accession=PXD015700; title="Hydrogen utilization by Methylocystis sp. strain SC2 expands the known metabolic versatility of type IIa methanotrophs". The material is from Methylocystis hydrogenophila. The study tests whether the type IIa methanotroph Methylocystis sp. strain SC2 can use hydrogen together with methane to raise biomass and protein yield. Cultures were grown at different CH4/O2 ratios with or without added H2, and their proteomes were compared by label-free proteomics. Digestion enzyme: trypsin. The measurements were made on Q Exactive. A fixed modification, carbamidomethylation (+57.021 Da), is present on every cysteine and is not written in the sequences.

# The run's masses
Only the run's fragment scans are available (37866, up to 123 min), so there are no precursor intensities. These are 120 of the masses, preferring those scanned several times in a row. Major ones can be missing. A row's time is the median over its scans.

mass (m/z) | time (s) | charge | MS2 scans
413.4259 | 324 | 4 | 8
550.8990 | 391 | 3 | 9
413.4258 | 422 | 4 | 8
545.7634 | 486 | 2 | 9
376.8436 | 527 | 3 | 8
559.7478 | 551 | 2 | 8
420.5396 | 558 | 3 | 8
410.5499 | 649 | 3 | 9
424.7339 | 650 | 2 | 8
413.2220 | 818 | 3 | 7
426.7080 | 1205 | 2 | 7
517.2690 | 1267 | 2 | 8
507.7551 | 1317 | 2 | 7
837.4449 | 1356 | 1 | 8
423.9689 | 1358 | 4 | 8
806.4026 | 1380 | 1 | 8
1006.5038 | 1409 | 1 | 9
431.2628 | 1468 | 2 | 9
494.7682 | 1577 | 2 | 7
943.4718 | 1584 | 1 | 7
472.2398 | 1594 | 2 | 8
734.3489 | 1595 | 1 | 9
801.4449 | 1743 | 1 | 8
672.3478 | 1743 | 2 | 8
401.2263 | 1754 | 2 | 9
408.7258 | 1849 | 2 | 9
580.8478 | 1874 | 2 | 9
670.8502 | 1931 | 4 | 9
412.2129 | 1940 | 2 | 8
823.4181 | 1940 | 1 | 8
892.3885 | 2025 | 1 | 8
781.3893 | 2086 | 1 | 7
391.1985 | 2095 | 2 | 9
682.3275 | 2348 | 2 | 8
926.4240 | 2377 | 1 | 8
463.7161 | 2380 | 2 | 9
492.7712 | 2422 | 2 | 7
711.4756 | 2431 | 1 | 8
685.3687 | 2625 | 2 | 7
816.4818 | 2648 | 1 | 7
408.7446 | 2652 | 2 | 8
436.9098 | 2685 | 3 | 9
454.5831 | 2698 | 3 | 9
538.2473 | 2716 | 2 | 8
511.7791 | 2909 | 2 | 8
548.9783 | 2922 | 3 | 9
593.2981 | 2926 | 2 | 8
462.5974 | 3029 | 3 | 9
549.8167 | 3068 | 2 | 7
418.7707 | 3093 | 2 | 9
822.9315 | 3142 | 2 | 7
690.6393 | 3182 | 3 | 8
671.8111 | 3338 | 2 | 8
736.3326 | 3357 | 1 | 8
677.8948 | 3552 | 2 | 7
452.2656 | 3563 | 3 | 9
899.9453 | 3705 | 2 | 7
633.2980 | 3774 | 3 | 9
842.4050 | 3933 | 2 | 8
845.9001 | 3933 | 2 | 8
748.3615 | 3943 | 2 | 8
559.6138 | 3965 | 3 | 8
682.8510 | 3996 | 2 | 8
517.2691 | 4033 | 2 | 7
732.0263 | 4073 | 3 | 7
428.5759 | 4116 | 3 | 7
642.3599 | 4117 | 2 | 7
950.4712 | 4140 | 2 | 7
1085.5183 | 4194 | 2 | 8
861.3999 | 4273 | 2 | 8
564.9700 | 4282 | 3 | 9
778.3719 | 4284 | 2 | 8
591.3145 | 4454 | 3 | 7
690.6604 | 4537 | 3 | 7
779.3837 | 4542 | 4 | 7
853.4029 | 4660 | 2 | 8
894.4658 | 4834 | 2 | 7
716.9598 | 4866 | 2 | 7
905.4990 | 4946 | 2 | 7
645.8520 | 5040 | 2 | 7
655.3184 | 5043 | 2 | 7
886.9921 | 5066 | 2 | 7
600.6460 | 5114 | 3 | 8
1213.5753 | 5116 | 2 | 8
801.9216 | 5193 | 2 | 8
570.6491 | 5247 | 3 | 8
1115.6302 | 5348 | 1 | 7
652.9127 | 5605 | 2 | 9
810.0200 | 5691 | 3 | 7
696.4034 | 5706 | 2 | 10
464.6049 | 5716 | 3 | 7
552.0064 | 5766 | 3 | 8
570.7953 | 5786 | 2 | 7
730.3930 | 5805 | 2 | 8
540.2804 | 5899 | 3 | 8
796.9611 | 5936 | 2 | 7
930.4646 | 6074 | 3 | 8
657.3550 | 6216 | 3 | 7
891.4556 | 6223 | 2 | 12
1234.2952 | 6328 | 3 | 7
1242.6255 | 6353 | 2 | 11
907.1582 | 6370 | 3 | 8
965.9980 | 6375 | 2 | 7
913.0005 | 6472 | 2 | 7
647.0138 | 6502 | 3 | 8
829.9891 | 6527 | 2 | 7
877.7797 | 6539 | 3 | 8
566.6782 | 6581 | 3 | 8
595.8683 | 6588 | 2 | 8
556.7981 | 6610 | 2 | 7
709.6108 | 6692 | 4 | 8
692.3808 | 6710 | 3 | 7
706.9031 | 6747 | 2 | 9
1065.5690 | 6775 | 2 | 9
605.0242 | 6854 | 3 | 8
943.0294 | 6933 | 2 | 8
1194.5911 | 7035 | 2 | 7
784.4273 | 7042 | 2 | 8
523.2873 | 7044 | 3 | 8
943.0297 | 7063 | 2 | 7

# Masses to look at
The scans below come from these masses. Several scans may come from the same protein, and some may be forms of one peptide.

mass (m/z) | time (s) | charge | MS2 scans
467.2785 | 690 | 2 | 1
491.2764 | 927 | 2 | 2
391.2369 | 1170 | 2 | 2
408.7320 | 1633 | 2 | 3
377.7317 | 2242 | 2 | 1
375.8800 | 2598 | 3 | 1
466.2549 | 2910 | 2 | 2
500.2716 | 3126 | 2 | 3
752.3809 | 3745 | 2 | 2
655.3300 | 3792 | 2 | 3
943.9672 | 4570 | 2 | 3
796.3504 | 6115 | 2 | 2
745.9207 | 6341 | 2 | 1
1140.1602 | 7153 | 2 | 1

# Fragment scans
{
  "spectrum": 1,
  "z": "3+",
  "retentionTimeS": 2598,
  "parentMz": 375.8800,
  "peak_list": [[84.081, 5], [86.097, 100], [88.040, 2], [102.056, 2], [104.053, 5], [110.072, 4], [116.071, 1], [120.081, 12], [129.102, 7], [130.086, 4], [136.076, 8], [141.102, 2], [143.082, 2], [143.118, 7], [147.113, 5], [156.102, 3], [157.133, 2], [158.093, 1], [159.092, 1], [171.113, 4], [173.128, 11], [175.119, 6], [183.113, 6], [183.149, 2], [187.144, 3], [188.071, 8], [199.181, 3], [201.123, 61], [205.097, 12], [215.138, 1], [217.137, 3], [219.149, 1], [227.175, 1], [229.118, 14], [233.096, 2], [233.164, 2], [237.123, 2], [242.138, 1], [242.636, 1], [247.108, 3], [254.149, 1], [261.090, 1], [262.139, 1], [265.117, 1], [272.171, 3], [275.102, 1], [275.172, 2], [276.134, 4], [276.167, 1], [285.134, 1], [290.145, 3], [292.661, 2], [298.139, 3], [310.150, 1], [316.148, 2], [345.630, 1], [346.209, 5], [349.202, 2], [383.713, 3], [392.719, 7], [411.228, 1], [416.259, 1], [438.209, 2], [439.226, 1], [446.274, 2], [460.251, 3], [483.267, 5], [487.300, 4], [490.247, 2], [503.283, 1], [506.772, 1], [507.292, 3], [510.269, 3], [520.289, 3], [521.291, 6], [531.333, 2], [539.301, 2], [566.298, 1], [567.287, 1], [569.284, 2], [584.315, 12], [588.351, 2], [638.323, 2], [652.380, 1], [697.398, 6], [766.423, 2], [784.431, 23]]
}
Interpretation: IDISLTHAGAK [0.99]
From: Ribonuclease J (EHO51_00600, A0A3G8M2K1, Methylocystis rosea)
What each peak is: 147.113 is y1; 275.172 is y3; 346.209 is y4; 483.267 is y5; 242.138 is y5++; 584.315 is y6; 292.661 is y6++; 697.398 is y7; 349.202 is y7++; 784.431 is y8; 392.719 is y8++; 506.772 is y10++; 229.118 is b2; 129.102 is y1-H2O; 130.086 is y1-NH3; 567.287 is y6-NH3; 766.423 is y8-H2O; 383.713 is y8-H2O++; 411.228 is b4-H2O; 201.123 is a2; 187.144 is internal LT-CO; 215.138 is internal LT; 298.139 is internal DIS-H2O; 310.150 is internal THA; 316.148 is internal DIS; 84.081 is K-NH3 immonium; 86.097 is L/I immonium; 88.040 is D immonium; 110.072 is H immonium

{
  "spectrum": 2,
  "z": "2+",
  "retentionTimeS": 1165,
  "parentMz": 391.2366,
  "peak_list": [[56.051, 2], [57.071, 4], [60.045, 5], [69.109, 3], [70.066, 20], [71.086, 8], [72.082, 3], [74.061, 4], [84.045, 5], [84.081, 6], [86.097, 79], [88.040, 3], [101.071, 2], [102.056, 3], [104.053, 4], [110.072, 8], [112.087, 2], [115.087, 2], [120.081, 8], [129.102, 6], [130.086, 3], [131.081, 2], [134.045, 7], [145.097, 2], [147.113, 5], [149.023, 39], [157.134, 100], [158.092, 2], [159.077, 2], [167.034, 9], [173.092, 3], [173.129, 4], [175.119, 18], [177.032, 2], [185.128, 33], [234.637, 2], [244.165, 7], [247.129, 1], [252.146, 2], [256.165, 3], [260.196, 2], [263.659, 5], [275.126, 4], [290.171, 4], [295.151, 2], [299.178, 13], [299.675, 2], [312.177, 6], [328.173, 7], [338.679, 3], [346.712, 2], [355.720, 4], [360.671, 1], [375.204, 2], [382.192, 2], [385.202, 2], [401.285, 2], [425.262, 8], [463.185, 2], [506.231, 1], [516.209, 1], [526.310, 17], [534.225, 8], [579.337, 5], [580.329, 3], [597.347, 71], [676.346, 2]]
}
Interpretation: AIATLHR [0.99]
From: Bifunctional protein-serine/threonine kinase/phosphatase (EHO51_13480, A0A3G8M6Z1, Methylocystis rosea)
What each peak is: 175.119 is y1; 312.177 is y2; 425.262 is y3; 526.310 is y4; 263.659 is y4++; 597.347 is y5; 299.178 is y5++; 355.720 is y6++; 185.128 is b2; 256.165 is b3; 158.092 is y1-NH3; 295.151 is y2-NH3; 579.337 is y5-H2O; 290.171 is y5-H2O++; 346.712 is y6-H2O++; 157.134 is a2; 145.097 is internal AT-CO; 173.092 is internal AT; 74.061 is T immonium; 86.097 is L/I immonium; 110.072 is H immonium; 112.087 is R-NH3 immonium

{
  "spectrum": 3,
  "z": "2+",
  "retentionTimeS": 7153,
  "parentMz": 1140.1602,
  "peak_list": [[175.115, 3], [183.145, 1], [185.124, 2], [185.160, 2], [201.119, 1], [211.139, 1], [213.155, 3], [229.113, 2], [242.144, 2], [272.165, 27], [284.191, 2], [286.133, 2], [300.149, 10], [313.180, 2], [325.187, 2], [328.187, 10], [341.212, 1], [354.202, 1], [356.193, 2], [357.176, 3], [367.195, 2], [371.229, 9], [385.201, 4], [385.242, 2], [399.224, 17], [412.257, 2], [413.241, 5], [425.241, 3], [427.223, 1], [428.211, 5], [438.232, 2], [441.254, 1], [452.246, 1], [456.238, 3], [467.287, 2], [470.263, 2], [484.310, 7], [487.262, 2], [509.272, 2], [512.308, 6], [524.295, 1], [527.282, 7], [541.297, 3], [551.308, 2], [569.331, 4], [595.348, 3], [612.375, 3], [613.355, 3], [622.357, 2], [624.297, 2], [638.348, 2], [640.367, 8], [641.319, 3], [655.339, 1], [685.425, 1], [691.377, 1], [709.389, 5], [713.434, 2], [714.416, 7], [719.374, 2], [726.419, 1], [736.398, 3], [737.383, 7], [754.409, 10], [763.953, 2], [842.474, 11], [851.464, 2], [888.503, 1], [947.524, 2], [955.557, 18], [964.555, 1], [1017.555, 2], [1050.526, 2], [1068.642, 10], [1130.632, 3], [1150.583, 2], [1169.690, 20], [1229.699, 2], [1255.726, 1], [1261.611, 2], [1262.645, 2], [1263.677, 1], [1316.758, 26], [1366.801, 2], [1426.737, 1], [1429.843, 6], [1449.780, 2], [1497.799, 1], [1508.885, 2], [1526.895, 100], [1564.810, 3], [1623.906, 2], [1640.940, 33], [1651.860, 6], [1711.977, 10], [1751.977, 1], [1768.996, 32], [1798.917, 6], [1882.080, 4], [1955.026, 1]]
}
Interpretation: VLDALGANPIFTILQTQLVPR [0.90]
From: Coenzyme PQQ synthesis protein B (pqqB, A0ABX6ELL0, Methylocystis rosea)
What each peak is: 713.434 is y6; 328.187 is b3; 399.224 is b4; 512.308 is b5; 569.331 is b6; 640.367 is b7; 754.409 is b8; 851.464 is b9; 964.555 is b10; 1508.885 is y13-NH3; 622.357 is b7-H2O; 736.398 is b8-H2O; 737.383 is b8-NH3; 947.524 is b10-NH3; 371.229 is a4; 484.310 is a5; 612.375 is a7; 726.419 is a8

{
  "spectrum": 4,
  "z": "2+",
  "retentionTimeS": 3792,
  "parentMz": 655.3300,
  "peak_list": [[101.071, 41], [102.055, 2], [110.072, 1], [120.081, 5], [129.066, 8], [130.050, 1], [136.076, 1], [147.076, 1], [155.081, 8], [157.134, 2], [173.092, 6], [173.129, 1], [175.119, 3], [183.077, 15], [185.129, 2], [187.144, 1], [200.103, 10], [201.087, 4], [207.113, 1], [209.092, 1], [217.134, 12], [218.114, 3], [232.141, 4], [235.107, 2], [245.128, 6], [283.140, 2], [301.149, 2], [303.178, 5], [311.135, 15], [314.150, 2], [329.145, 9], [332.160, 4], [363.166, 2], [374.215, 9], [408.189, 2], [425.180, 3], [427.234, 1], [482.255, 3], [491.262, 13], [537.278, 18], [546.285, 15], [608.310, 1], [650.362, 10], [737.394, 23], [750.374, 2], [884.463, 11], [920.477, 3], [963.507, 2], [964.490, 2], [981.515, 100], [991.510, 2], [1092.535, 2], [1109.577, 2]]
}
Interpretation: EAQPFSLYAAGR [0.99]
From: Coenzyme PQQ synthesis protein B (pqqB, A0ABX6ELL0, Methylocystis rosea)
What each peak is: 175.119 is y1; 232.141 is y2; 303.178 is y3; 374.215 is y4; 537.278 is y5; 650.362 is y6; 737.394 is y7; 884.463 is y8; 981.515 is y9; 491.262 is y9++; 1109.577 is y10; 201.087 is b2; 329.145 is b3; 963.507 is y9-H2O; 964.490 is y9-NH3; 482.255 is y9-H2O++; 546.285 is y10-H2O++; 183.077 is b2-H2O; 311.135 is b3-H2O; 408.189 is b4-H2O; 102.055 is a1; 173.092 is a2; 301.149 is a3; 129.066 is internal AG; 200.103 is internal AQ; 207.113 is internal FS-CO; 217.134 is internal PF-CO; 235.107 is internal FS; 245.128 is internal PF; 314.150 is internal PFS-H2O; 332.160 is internal PFS; 363.166 is internal YAAG; 608.310 is internal PFSLY; 101.071 is Q immonium; 120.081 is F immonium; 136.076 is Y immonium

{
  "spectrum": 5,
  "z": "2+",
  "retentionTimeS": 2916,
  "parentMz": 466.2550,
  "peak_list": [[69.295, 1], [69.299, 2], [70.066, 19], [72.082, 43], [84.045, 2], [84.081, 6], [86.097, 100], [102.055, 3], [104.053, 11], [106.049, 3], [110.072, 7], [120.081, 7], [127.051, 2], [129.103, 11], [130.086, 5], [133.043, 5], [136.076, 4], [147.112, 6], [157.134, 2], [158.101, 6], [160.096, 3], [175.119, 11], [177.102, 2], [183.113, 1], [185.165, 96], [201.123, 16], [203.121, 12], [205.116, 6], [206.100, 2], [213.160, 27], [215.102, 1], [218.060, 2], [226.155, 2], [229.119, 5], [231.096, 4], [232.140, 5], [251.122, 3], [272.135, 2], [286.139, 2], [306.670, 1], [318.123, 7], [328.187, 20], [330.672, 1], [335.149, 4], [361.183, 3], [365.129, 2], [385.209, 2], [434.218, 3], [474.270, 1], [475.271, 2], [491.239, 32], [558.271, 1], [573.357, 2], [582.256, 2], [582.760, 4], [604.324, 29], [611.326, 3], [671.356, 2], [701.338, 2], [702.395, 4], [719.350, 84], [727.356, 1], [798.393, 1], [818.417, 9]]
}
Interpretation: LVDLGVCR [0.99]
From: Bifunctional protein-serine/threonine kinase/phosphatase (EHO51_13480, A0A3G8M6Z1, Methylocystis rosea)
What each peak is: 175.119 is y1; 335.149 is y2; 434.218 is y3; 491.239 is y4; 604.324 is y5; 719.350 is y6; 818.417 is y7; 213.160 is b2; 328.187 is b3; 318.123 is y2-NH3; 701.338 is y6-H2O; 185.165 is a2; 201.123 is internal DL-CO; 215.102 is internal VD; 229.119 is internal DL; 286.139 is internal DLG; 385.209 is internal VDLG; 72.082 is V immonium; 86.097 is L/I immonium; 133.043 is C(cam) immonium

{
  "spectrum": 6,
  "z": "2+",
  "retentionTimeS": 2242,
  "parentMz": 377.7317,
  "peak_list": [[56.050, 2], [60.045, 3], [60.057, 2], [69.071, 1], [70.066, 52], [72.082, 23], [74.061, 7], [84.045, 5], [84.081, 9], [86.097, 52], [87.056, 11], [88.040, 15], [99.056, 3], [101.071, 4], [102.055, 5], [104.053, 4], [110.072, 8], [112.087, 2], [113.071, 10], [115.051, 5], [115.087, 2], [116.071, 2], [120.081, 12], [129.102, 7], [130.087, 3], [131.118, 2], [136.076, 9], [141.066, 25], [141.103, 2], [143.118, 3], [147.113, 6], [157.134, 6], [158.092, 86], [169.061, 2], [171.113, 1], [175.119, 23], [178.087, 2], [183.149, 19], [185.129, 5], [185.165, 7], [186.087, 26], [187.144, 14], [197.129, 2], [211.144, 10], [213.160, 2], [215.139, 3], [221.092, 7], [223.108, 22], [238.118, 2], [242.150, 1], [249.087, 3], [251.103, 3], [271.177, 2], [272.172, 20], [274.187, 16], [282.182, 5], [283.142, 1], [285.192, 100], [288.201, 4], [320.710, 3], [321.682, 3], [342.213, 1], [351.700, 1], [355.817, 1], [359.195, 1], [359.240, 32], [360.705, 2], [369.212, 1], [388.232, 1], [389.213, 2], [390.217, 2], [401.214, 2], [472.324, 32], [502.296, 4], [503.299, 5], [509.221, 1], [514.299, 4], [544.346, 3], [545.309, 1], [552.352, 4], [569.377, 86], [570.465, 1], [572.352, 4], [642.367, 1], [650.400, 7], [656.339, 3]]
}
Interpretation: GQPLALR [0.95]
From: a variant or close relative of Bifunctional protein-serine/threonine kinase/phosphatase (EHO51_13480, A0A3G8M6Z1, Methylocystis rosea)
What each peak is: 175.119 is y1; 288.201 is y2; 359.240 is y3; 472.324 is y4; 569.377 is y5; 285.192 is y5++; 186.087 is b2; 283.142 is b3; 271.177 is y2-NH3; 342.213 is y3-NH3; 552.352 is y5-NH3; 169.061 is b2-NH3; 158.092 is a2; 157.134 is internal LA-CO; 183.149 is internal PL-CO; 185.129 is internal LA; 211.144 is internal PL; 282.182 is internal PLA; 70.066 is P immonium; 84.045 is Q-NH3 immonium; 86.097 is L/I immonium; 101.071 is Q immonium; 112.087 is R-NH3 immonium

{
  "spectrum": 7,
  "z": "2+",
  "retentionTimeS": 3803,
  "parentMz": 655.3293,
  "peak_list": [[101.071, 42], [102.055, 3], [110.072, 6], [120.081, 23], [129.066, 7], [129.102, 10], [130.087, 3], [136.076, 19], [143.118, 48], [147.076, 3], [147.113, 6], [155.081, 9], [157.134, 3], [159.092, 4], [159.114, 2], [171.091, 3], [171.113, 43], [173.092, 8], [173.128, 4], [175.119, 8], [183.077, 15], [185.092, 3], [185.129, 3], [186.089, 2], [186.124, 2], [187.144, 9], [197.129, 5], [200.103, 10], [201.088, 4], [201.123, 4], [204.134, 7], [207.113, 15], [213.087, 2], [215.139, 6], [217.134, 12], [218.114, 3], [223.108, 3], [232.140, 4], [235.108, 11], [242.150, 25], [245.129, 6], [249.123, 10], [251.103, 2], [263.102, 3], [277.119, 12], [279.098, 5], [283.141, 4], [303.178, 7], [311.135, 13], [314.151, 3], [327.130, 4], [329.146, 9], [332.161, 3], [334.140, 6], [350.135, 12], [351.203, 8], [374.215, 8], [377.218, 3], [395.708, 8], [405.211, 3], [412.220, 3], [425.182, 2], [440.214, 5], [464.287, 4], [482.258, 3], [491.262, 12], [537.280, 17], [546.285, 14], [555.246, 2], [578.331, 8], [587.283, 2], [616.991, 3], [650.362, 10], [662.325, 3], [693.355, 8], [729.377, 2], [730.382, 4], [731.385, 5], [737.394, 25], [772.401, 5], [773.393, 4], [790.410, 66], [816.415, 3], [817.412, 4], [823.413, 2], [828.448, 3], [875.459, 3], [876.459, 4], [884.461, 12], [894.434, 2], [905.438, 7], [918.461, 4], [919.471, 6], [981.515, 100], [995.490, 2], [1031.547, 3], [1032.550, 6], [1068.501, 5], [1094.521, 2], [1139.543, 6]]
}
Same precursor as scan 4 and at about the same time. Recurring here: that scan's y3, y4, y5, y6, y7, y8, y9 and y9++.
Interpretation: EAQPFSLYAAGR [0.99]
From: Coenzyme PQQ synthesis protein B (pqqB, A0ABX6ELL0, Methylocystis rosea)
What each peak is: 175.119 is y1; 232.140 is y2; 303.178 is y3; 374.215 is y4; 537.280 is y5; 650.362 is y6; 737.394 is y7; 884.461 is y8; 981.515 is y9; 491.262 is y9++; 201.088 is b2; 329.146 is b3; 482.258 is y9-H2O++; 546.285 is y10-H2O++; 183.077 is b2-H2O; 311.135 is b3-H2O; 102.055 is a1; 173.092 is a2; 200.103 is internal AAG; 314.151 is internal PFS-H2O; 332.161 is internal PFS; 101.071 is Q immonium; 120.081 is F immonium; 136.076 is Y immonium

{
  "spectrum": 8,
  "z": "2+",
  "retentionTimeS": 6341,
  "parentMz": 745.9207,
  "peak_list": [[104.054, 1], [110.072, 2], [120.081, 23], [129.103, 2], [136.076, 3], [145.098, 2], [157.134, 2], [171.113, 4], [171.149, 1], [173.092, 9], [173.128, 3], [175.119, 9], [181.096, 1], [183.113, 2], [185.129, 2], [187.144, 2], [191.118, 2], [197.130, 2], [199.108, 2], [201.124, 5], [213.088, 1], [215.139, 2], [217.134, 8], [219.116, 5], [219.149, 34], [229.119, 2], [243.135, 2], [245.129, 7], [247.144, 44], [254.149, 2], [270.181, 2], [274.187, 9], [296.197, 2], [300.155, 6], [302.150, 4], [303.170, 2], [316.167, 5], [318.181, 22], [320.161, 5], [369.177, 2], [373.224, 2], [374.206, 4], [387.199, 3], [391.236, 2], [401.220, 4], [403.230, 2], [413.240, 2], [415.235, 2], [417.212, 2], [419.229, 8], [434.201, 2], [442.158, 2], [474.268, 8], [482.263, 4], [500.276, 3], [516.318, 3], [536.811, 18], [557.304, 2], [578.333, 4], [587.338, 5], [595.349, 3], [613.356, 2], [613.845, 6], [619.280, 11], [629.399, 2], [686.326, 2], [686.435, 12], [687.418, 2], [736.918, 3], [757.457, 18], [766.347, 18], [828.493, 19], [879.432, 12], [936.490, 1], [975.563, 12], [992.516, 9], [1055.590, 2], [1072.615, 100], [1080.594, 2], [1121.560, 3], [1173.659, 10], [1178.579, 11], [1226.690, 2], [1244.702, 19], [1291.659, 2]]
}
Interpretation: VFATPFAAGLLEVR [0.99]
From: Ribonuclease J (EHO51_00600, A0A3G8M2K1, Methylocystis rosea)
What each peak is: 175.119 is y1; 274.187 is y2; 403.230 is y3; 516.318 is y4; 629.399 is y5; 757.457 is y7; 828.493 is y8; 975.563 is y9; 1072.615 is y10; 536.811 is y10++; 1173.659 is y11; 587.338 is y11++; 1244.702 is y12; 247.144 is b2; 318.181 is b3; 419.229 is b4; 1055.590 is y10-NH3; 578.333 is y11-H2O++; 1226.690 is y12-H2O; 613.845 is y12-H2O++; 401.220 is b4-H2O; 219.149 is a2; 391.236 is a4; 736.918 is prec-H2O++; 145.098 is internal AT-CO; 171.113 is internal GL; 173.092 is internal AT; 181.096 is internal TP-H2O; 199.108 is internal TP; 201.124 is internal EV-CO; 215.139 is internal LE-CO; 217.134 is internal PF-CO; 229.119 is internal EV; 243.135 is internal LE; 245.129 is internal PF; 302.150 is internal FAT-H2O; 316.167 is internal PFA; 320.161 is internal FAT; 413.240 is internal GLLE; 417.212 is internal FATP; 557.304 is internal PFAAGL; 120.081 is F immonium

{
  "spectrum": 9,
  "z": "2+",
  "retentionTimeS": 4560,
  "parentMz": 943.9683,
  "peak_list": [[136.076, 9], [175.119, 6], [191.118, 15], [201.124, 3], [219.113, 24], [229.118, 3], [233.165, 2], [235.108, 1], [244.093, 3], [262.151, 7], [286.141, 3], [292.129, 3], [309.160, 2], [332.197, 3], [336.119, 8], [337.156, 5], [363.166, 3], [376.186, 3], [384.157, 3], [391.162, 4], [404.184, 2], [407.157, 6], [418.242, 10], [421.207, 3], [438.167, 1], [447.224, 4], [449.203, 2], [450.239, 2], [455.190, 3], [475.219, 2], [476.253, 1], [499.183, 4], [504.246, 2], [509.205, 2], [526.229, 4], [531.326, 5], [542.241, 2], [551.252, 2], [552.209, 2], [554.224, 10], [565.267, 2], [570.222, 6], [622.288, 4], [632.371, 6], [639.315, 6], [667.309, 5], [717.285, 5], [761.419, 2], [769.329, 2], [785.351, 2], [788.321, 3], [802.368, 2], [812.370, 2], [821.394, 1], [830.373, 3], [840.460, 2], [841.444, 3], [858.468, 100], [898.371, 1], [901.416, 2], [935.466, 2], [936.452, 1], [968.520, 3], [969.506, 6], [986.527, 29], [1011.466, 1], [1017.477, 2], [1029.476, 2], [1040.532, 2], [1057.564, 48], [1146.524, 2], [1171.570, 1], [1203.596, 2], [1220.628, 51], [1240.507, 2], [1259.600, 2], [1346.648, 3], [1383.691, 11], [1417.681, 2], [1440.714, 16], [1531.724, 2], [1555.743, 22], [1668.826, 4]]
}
Interpretation: AFIDGYYAQPETLGVSR [0.99]
From: Bifunctional protein-serine/threonine kinase/phosphatase (EHO51_13480, A0A3G8M6Z1, Methylocystis rosea)
What each peak is: 175.119 is y1; 262.151 is y2; 418.242 is y4; 531.326 is y5; 632.371 is y6; 761.419 is y7; 858.468 is y8; 986.527 is y9; 1057.564 is y10; 1220.628 is y11; 1383.691 is y12; 1440.714 is y13; 1555.743 is y14; 1668.826 is y15; 219.113 is b2; 332.197 is b3; 447.224 is b4; 504.246 is b5; 667.309 is b6; 830.373 is b7; 901.416 is b8; 1029.476 is b9; 840.460 is y8-H2O; 841.444 is y8-NH3; 968.520 is y9-H2O; 969.506 is y9-NH3; 1040.532 is y10-NH3; 1203.596 is y11-NH3; 1011.466 is b9-H2O; 191.118 is a2; 476.253 is a5; 639.315 is a6; 201.124 is internal ID-CO; 229.118 is internal ID; 235.108 is internal YA; 286.141 is internal IDG; 336.119 is internal DGY; 363.166 is internal YAQ; 376.186 is internal FID; 384.157 is internal GYY; 449.203 is internal IDGY; 455.190 is internal GYYA; 499.183 is internal DGYY; 526.229 is internal YYAQ; 136.076 is Y immonium

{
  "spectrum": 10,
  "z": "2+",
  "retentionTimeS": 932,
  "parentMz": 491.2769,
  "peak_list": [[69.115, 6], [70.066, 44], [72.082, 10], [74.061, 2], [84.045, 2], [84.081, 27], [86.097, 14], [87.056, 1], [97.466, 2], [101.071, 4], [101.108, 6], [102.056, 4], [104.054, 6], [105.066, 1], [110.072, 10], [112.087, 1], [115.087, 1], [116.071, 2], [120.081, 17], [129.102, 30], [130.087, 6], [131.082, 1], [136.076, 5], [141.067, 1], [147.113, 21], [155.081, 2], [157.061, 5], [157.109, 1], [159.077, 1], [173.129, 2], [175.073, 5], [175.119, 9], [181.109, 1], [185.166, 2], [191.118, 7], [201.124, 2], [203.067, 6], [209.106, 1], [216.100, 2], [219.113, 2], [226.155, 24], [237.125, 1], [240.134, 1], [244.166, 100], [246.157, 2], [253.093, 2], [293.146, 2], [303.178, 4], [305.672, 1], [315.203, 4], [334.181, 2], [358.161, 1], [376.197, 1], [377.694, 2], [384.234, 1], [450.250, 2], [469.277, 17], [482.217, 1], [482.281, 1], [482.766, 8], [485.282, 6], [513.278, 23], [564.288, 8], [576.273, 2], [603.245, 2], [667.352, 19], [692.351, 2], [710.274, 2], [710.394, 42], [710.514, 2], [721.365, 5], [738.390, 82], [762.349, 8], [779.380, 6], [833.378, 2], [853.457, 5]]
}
Interpretation: RLNEPGAPK [0.99]
From: Ribonuclease J (EHO51_00600, A0A3G8M2K1, Methylocystis rosea)
What each peak is: 147.113 is y1; 244.166 is y2; 315.203 is y3; 469.277 is y5; 384.234 is b3; 513.278 is b4; 305.672 is b5++; 667.352 is b6; 334.181 is b6++; 738.390 is b7; 129.102 is y1-H2O; 130.087 is y1-NH3; 226.155 is y2-H2O; 721.365 is b7-NH3; 485.282 is a4; 710.394 is a7; 482.766 is prec-NH3++; 155.081 is internal PG; 70.066 is P immonium; 84.045 is E-H2O immonium; 84.081 is K-NH3 immonium; 86.097 is L/I immonium; 87.056 is N immonium; 101.108 is K immonium; 102.056 is E immonium; 112.087 is R-NH3 immonium

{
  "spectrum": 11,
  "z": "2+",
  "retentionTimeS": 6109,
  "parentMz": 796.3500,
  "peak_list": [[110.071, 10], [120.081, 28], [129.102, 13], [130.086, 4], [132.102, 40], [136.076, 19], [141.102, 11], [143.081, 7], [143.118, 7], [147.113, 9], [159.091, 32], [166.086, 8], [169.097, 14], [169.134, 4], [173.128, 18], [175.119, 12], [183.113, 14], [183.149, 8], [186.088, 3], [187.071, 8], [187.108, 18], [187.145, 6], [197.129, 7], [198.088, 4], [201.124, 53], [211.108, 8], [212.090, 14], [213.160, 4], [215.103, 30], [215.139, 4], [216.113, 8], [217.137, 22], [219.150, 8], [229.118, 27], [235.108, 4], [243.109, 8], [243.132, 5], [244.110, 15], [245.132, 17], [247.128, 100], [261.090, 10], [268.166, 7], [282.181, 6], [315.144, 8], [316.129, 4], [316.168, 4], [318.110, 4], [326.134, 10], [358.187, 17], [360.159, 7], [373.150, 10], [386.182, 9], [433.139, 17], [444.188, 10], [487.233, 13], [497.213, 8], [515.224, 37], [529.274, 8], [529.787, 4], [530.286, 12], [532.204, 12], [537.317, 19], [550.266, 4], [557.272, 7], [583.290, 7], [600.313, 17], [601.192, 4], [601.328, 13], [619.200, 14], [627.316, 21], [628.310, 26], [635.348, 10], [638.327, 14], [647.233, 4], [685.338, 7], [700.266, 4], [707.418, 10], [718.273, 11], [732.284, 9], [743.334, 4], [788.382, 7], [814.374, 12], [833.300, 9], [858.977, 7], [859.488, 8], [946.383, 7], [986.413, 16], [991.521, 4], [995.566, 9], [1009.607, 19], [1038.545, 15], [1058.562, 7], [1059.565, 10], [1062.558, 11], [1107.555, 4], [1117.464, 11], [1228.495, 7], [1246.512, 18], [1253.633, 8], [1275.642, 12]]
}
Interpretation: AAGWEIGEDGMEVDL [0.99]
From: Coenzyme PQQ synthesis protein B (pqqB, A0ABX6ELL0, Methylocystis rosea)
What each peak is: 132.102 is y1; 247.128 is y2; 143.081 is b2; 386.182 is b4; 515.224 is b5; 628.310 is b6; 685.338 is b7; 814.374 is b8; 986.413 is b10; 1117.464 is b11; 1246.512 is b12; 229.118 is y2-H2O; 946.383 is y9-H2O; 497.213 is b5-H2O; 1228.495 is b12-H2O; 358.187 is a4; 487.233 is a5; 600.313 is a6; 315.144 is internal AGW; 318.110 is internal GME; 360.159 is internal MEV; 373.150 is internal GWE; 433.139 is internal EDGM; 444.188 is internal AGWE; 159.091 is W immonium

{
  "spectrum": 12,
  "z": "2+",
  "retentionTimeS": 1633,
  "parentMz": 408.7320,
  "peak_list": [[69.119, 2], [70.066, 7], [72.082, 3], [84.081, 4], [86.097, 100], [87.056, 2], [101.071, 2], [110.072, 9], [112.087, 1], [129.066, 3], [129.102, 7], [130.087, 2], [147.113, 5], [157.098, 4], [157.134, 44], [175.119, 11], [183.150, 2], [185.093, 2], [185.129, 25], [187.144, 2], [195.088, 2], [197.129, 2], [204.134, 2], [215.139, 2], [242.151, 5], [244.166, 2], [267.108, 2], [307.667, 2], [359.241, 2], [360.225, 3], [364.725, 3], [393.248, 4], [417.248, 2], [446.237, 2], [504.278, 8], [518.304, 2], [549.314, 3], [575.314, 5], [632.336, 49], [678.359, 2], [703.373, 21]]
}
Interpretation: LAGASLER [0.99]
From: Bifunctional protein-serine/threonine kinase/phosphatase (EHO51_13480, A0A3G8M6Z1, Methylocystis rosea)
What each peak is: 175.119 is y1; 417.248 is y3; 504.278 is y4; 575.314 is y5; 632.336 is y6; 703.373 is y7; 185.129 is b2; 242.151 is b3; 307.667 is y6-H2O++; 157.134 is a2; 101.071 is internal AG-CO; 129.066 is internal AG; 86.097 is L/I immonium; 112.087 is R-NH3 immonium

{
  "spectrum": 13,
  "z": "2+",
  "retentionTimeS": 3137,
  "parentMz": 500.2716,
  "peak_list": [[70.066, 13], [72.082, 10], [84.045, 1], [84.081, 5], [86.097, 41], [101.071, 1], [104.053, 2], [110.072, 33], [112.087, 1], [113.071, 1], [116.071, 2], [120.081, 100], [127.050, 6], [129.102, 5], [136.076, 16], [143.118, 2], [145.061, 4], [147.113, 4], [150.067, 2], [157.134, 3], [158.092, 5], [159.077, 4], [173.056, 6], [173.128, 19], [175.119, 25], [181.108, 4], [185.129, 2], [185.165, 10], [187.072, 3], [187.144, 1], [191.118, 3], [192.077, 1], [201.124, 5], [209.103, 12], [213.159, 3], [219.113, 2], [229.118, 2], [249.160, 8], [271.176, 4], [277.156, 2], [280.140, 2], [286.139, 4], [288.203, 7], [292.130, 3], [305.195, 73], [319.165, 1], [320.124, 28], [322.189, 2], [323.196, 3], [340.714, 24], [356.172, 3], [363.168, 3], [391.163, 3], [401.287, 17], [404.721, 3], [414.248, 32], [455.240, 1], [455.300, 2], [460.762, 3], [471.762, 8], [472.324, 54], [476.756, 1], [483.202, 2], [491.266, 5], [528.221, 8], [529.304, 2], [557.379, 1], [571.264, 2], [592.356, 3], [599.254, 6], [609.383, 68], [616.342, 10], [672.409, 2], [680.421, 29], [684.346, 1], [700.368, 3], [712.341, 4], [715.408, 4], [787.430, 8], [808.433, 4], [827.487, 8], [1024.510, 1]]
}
Interpretation: GDFAHALLR [0.99]
From: Bifunctional protein-serine/threonine kinase/phosphatase (EHO51_13480, A0A3G8M6Z1, Methylocystis rosea)
What each peak is: 175.119 is y1; 288.203 is y2; 401.287 is y3; 472.324 is y4; 609.383 is y5; 305.195 is y5++; 680.421 is y6; 340.714 is y6++; 827.487 is y7; 414.248 is y7++; 471.762 is y8++; 173.056 is b2; 320.124 is b3; 391.163 is b4; 528.221 is b5; 599.254 is b6; 712.341 is b7; 158.092 is y1-NH3; 271.176 is y2-NH3; 455.300 is y4-NH3; 592.356 is y5-NH3; 145.061 is a2; 292.130 is a3; 363.168 is a4; 571.264 is a6; 684.346 is a7; 491.266 is prec-H2O++; 157.134 is internal AL-CO; 181.108 is internal AH-CO; 185.129 is internal AL; 191.118 is internal FA-CO; 209.103 is internal AH; 219.113 is internal FA; 280.140 is internal AHA; 322.189 is internal HAL; 356.172 is internal FAH; 86.097 is L/I immonium; 110.072 is H immonium; 112.087 is R-NH3 immonium; 120.081 is F immonium

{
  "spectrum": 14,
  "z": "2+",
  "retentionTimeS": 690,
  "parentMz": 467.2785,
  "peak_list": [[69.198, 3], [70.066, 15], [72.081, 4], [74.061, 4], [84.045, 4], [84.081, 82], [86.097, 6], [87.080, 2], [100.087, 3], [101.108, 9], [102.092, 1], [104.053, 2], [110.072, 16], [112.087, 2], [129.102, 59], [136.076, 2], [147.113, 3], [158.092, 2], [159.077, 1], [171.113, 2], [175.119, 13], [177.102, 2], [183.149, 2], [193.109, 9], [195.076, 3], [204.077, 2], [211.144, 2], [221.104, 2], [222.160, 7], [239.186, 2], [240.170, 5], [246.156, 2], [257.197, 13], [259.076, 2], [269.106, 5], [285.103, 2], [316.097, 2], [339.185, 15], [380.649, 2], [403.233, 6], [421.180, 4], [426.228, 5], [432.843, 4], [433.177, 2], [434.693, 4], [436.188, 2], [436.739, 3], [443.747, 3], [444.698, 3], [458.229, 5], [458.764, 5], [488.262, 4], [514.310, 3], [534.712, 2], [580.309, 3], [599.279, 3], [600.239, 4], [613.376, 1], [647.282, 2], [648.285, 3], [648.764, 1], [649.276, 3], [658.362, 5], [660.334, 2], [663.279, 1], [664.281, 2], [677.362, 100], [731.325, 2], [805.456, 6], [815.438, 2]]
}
Interpretation: KKPLYER [0.70]; alternatively other [0.30]
From: Bifunctional protein-serine/threonine kinase/phosphatase (EHO51_13480, A0A3G8M6Z1, Methylocystis rosea), if the peptide is right
What each peak is: 175.119 is y1; 580.309 is y4; 677.362 is y5; 339.185 is y5++; 805.456 is y6; 403.233 is y6++; 257.197 is b2; 158.092 is y1-NH3; 660.334 is y5-NH3; 239.186 is b2-H2O; 240.170 is b2-NH3; 613.376 is b5-NH3; 101.108 is a1; 458.764 is prec-NH3++; 183.149 is internal PL-CO; 211.144 is internal PL; 70.066 is P immonium; 84.045 is E-H2O immonium; 84.081 is K-NH3 immonium; 86.097 is L/I immonium; 112.087 is R-NH3 immonium; 136.076 is Y immonium

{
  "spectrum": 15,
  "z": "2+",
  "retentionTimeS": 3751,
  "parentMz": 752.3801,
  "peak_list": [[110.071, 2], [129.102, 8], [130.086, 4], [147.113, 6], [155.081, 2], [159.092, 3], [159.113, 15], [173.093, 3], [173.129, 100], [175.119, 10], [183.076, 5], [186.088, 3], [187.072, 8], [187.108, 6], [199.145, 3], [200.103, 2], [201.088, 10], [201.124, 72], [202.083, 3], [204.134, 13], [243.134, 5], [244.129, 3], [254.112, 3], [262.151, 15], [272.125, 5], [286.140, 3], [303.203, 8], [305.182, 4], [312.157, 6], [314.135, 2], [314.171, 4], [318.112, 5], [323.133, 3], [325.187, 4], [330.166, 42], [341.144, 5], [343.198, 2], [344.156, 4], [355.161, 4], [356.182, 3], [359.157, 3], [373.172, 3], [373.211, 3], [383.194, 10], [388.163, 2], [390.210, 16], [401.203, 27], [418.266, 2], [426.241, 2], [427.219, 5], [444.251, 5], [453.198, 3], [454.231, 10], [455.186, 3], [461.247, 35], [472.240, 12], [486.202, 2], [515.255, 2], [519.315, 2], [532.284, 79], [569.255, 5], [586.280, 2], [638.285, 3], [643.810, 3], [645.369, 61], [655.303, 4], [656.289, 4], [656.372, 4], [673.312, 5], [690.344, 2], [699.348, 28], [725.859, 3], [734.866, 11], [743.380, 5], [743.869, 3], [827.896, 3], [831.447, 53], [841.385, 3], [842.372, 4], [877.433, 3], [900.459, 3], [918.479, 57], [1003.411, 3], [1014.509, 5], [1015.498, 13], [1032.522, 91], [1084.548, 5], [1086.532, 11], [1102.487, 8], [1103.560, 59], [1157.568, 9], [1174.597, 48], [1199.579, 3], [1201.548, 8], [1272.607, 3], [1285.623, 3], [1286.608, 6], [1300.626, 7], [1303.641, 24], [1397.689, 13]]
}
Interpretation: SLEAANSWIAAQSR [0.99]
From: Bifunctional protein-serine/threonine kinase/phosphatase (EHO51_13480, A0A3G8M6Z1, Methylocystis rosea)
What each peak is: 175.119 is y1; 262.151 is y2; 390.210 is y3; 461.247 is y4; 532.284 is y5; 645.369 is y6; 831.447 is y7; 918.479 is y8; 1032.522 is y9; 1103.560 is y10; 1174.597 is y11; 1303.641 is y12; 201.124 is b2; 330.166 is b3; 401.203 is b4; 472.240 is b5; 586.280 is b6; 673.312 is b7; 515.255 is y5-NH3; 1014.509 is y9-H2O; 1015.498 is y9-NH3; 1086.532 is y10-NH3; 1157.568 is y11-NH3; 1285.623 is y12-H2O; 1286.608 is y12-NH3; 643.810 is y12-NH3++; 312.157 is b3-H2O; 383.194 is b4-H2O; 454.231 is b5-H2O; 569.255 is b6-NH3; 655.303 is b7-H2O; 656.289 is b7-NH3; 841.385 is b8-H2O; 842.372 is b8-NH3; 173.129 is a2; 373.211 is a4; 743.380 is prec-H2O++; 743.869 is prec-NH3++; 173.093 is internal EA-CO; 183.076 is internal EA-H2O; 186.088 is internal AN; 200.103 is internal AQ; 201.088 is internal EA; 202.083 is internal NS; 243.134 is internal LE; 254.112 is internal EAA-H2O; 272.125 is internal EAA; 314.171 is internal LEA; 344.156 is internal AANS; 388.163 is internal NSW; 159.092 is W immonium

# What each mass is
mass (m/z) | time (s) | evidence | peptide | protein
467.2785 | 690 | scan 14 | KKPLYER (uncertain) | Bifunctional protein-serine/threonine kinase/phosphatase (A0A3G8M6Z1), if the peptide is right
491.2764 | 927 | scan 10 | RLNEPGAPK | Ribonuclease J (A0A3G8M2K1)
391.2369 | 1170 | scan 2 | AIATLHR | Bifunctional protein-serine/threonine kinase/phosphatase (A0A3G8M6Z1)
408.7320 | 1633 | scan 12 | LAGASLER | Bifunctional protein-serine/threonine kinase/phosphatase (A0A3G8M6Z1)
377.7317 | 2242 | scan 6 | GQPLALR | a variant or close relative of Bifunctional protein-serine/threonine kinase/phosphatase (A0A3G8M6Z1)
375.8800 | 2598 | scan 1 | IDISLTHAGAK | Ribonuclease J (A0A3G8M2K1)
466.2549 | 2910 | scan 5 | LVDLGVCR | Bifunctional protein-serine/threonine kinase/phosphatase (A0A3G8M6Z1)
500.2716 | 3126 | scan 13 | GDFAHALLR | Bifunctional protein-serine/threonine kinase/phosphatase (A0A3G8M6Z1)
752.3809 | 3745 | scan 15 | SLEAANSWIAAQSR | Bifunctional protein-serine/threonine kinase/phosphatase (A0A3G8M6Z1)
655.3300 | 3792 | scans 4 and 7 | EAQPFSLYAAGR | pqqB
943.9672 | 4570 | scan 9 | AFIDGYYAQPETLGVSR | Bifunctional protein-serine/threonine kinase/phosphatase (A0A3G8M6Z1)
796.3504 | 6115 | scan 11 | AAGWEIGEDGMEVDL | pqqB
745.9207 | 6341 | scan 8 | VFATPFAAGLLEVR | Ribonuclease J (A0A3G8M2K1)
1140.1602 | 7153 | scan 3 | VLDALGANPIFTILQTQLVPR | pqqB

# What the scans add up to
- Scans 1, 8 and 10: 3 peptides of Ribonuclease J (EHO51_00600, A0A3G8M2K1, Methylocystis rosea). These scans cover residues 97-130 of its 556 residues.
- Scans 2, 5, 6, 9, 12, 13 and 15: 7 peptides of Bifunctional protein-serine/threonine kinase/phosphatase (EHO51_13480, A0A3G8M6Z1, Methylocystis rosea) or of its close relatives. Scan 14 may belong here too.
- Scans 3, 4, 7 and 11: 3 peptides of Coenzyme PQQ synthesis protein B (pqqB, A0ABX6ELL0, Methylocystis rosea). These scans cover residues 104-136 and 295-309 of its 309 residues.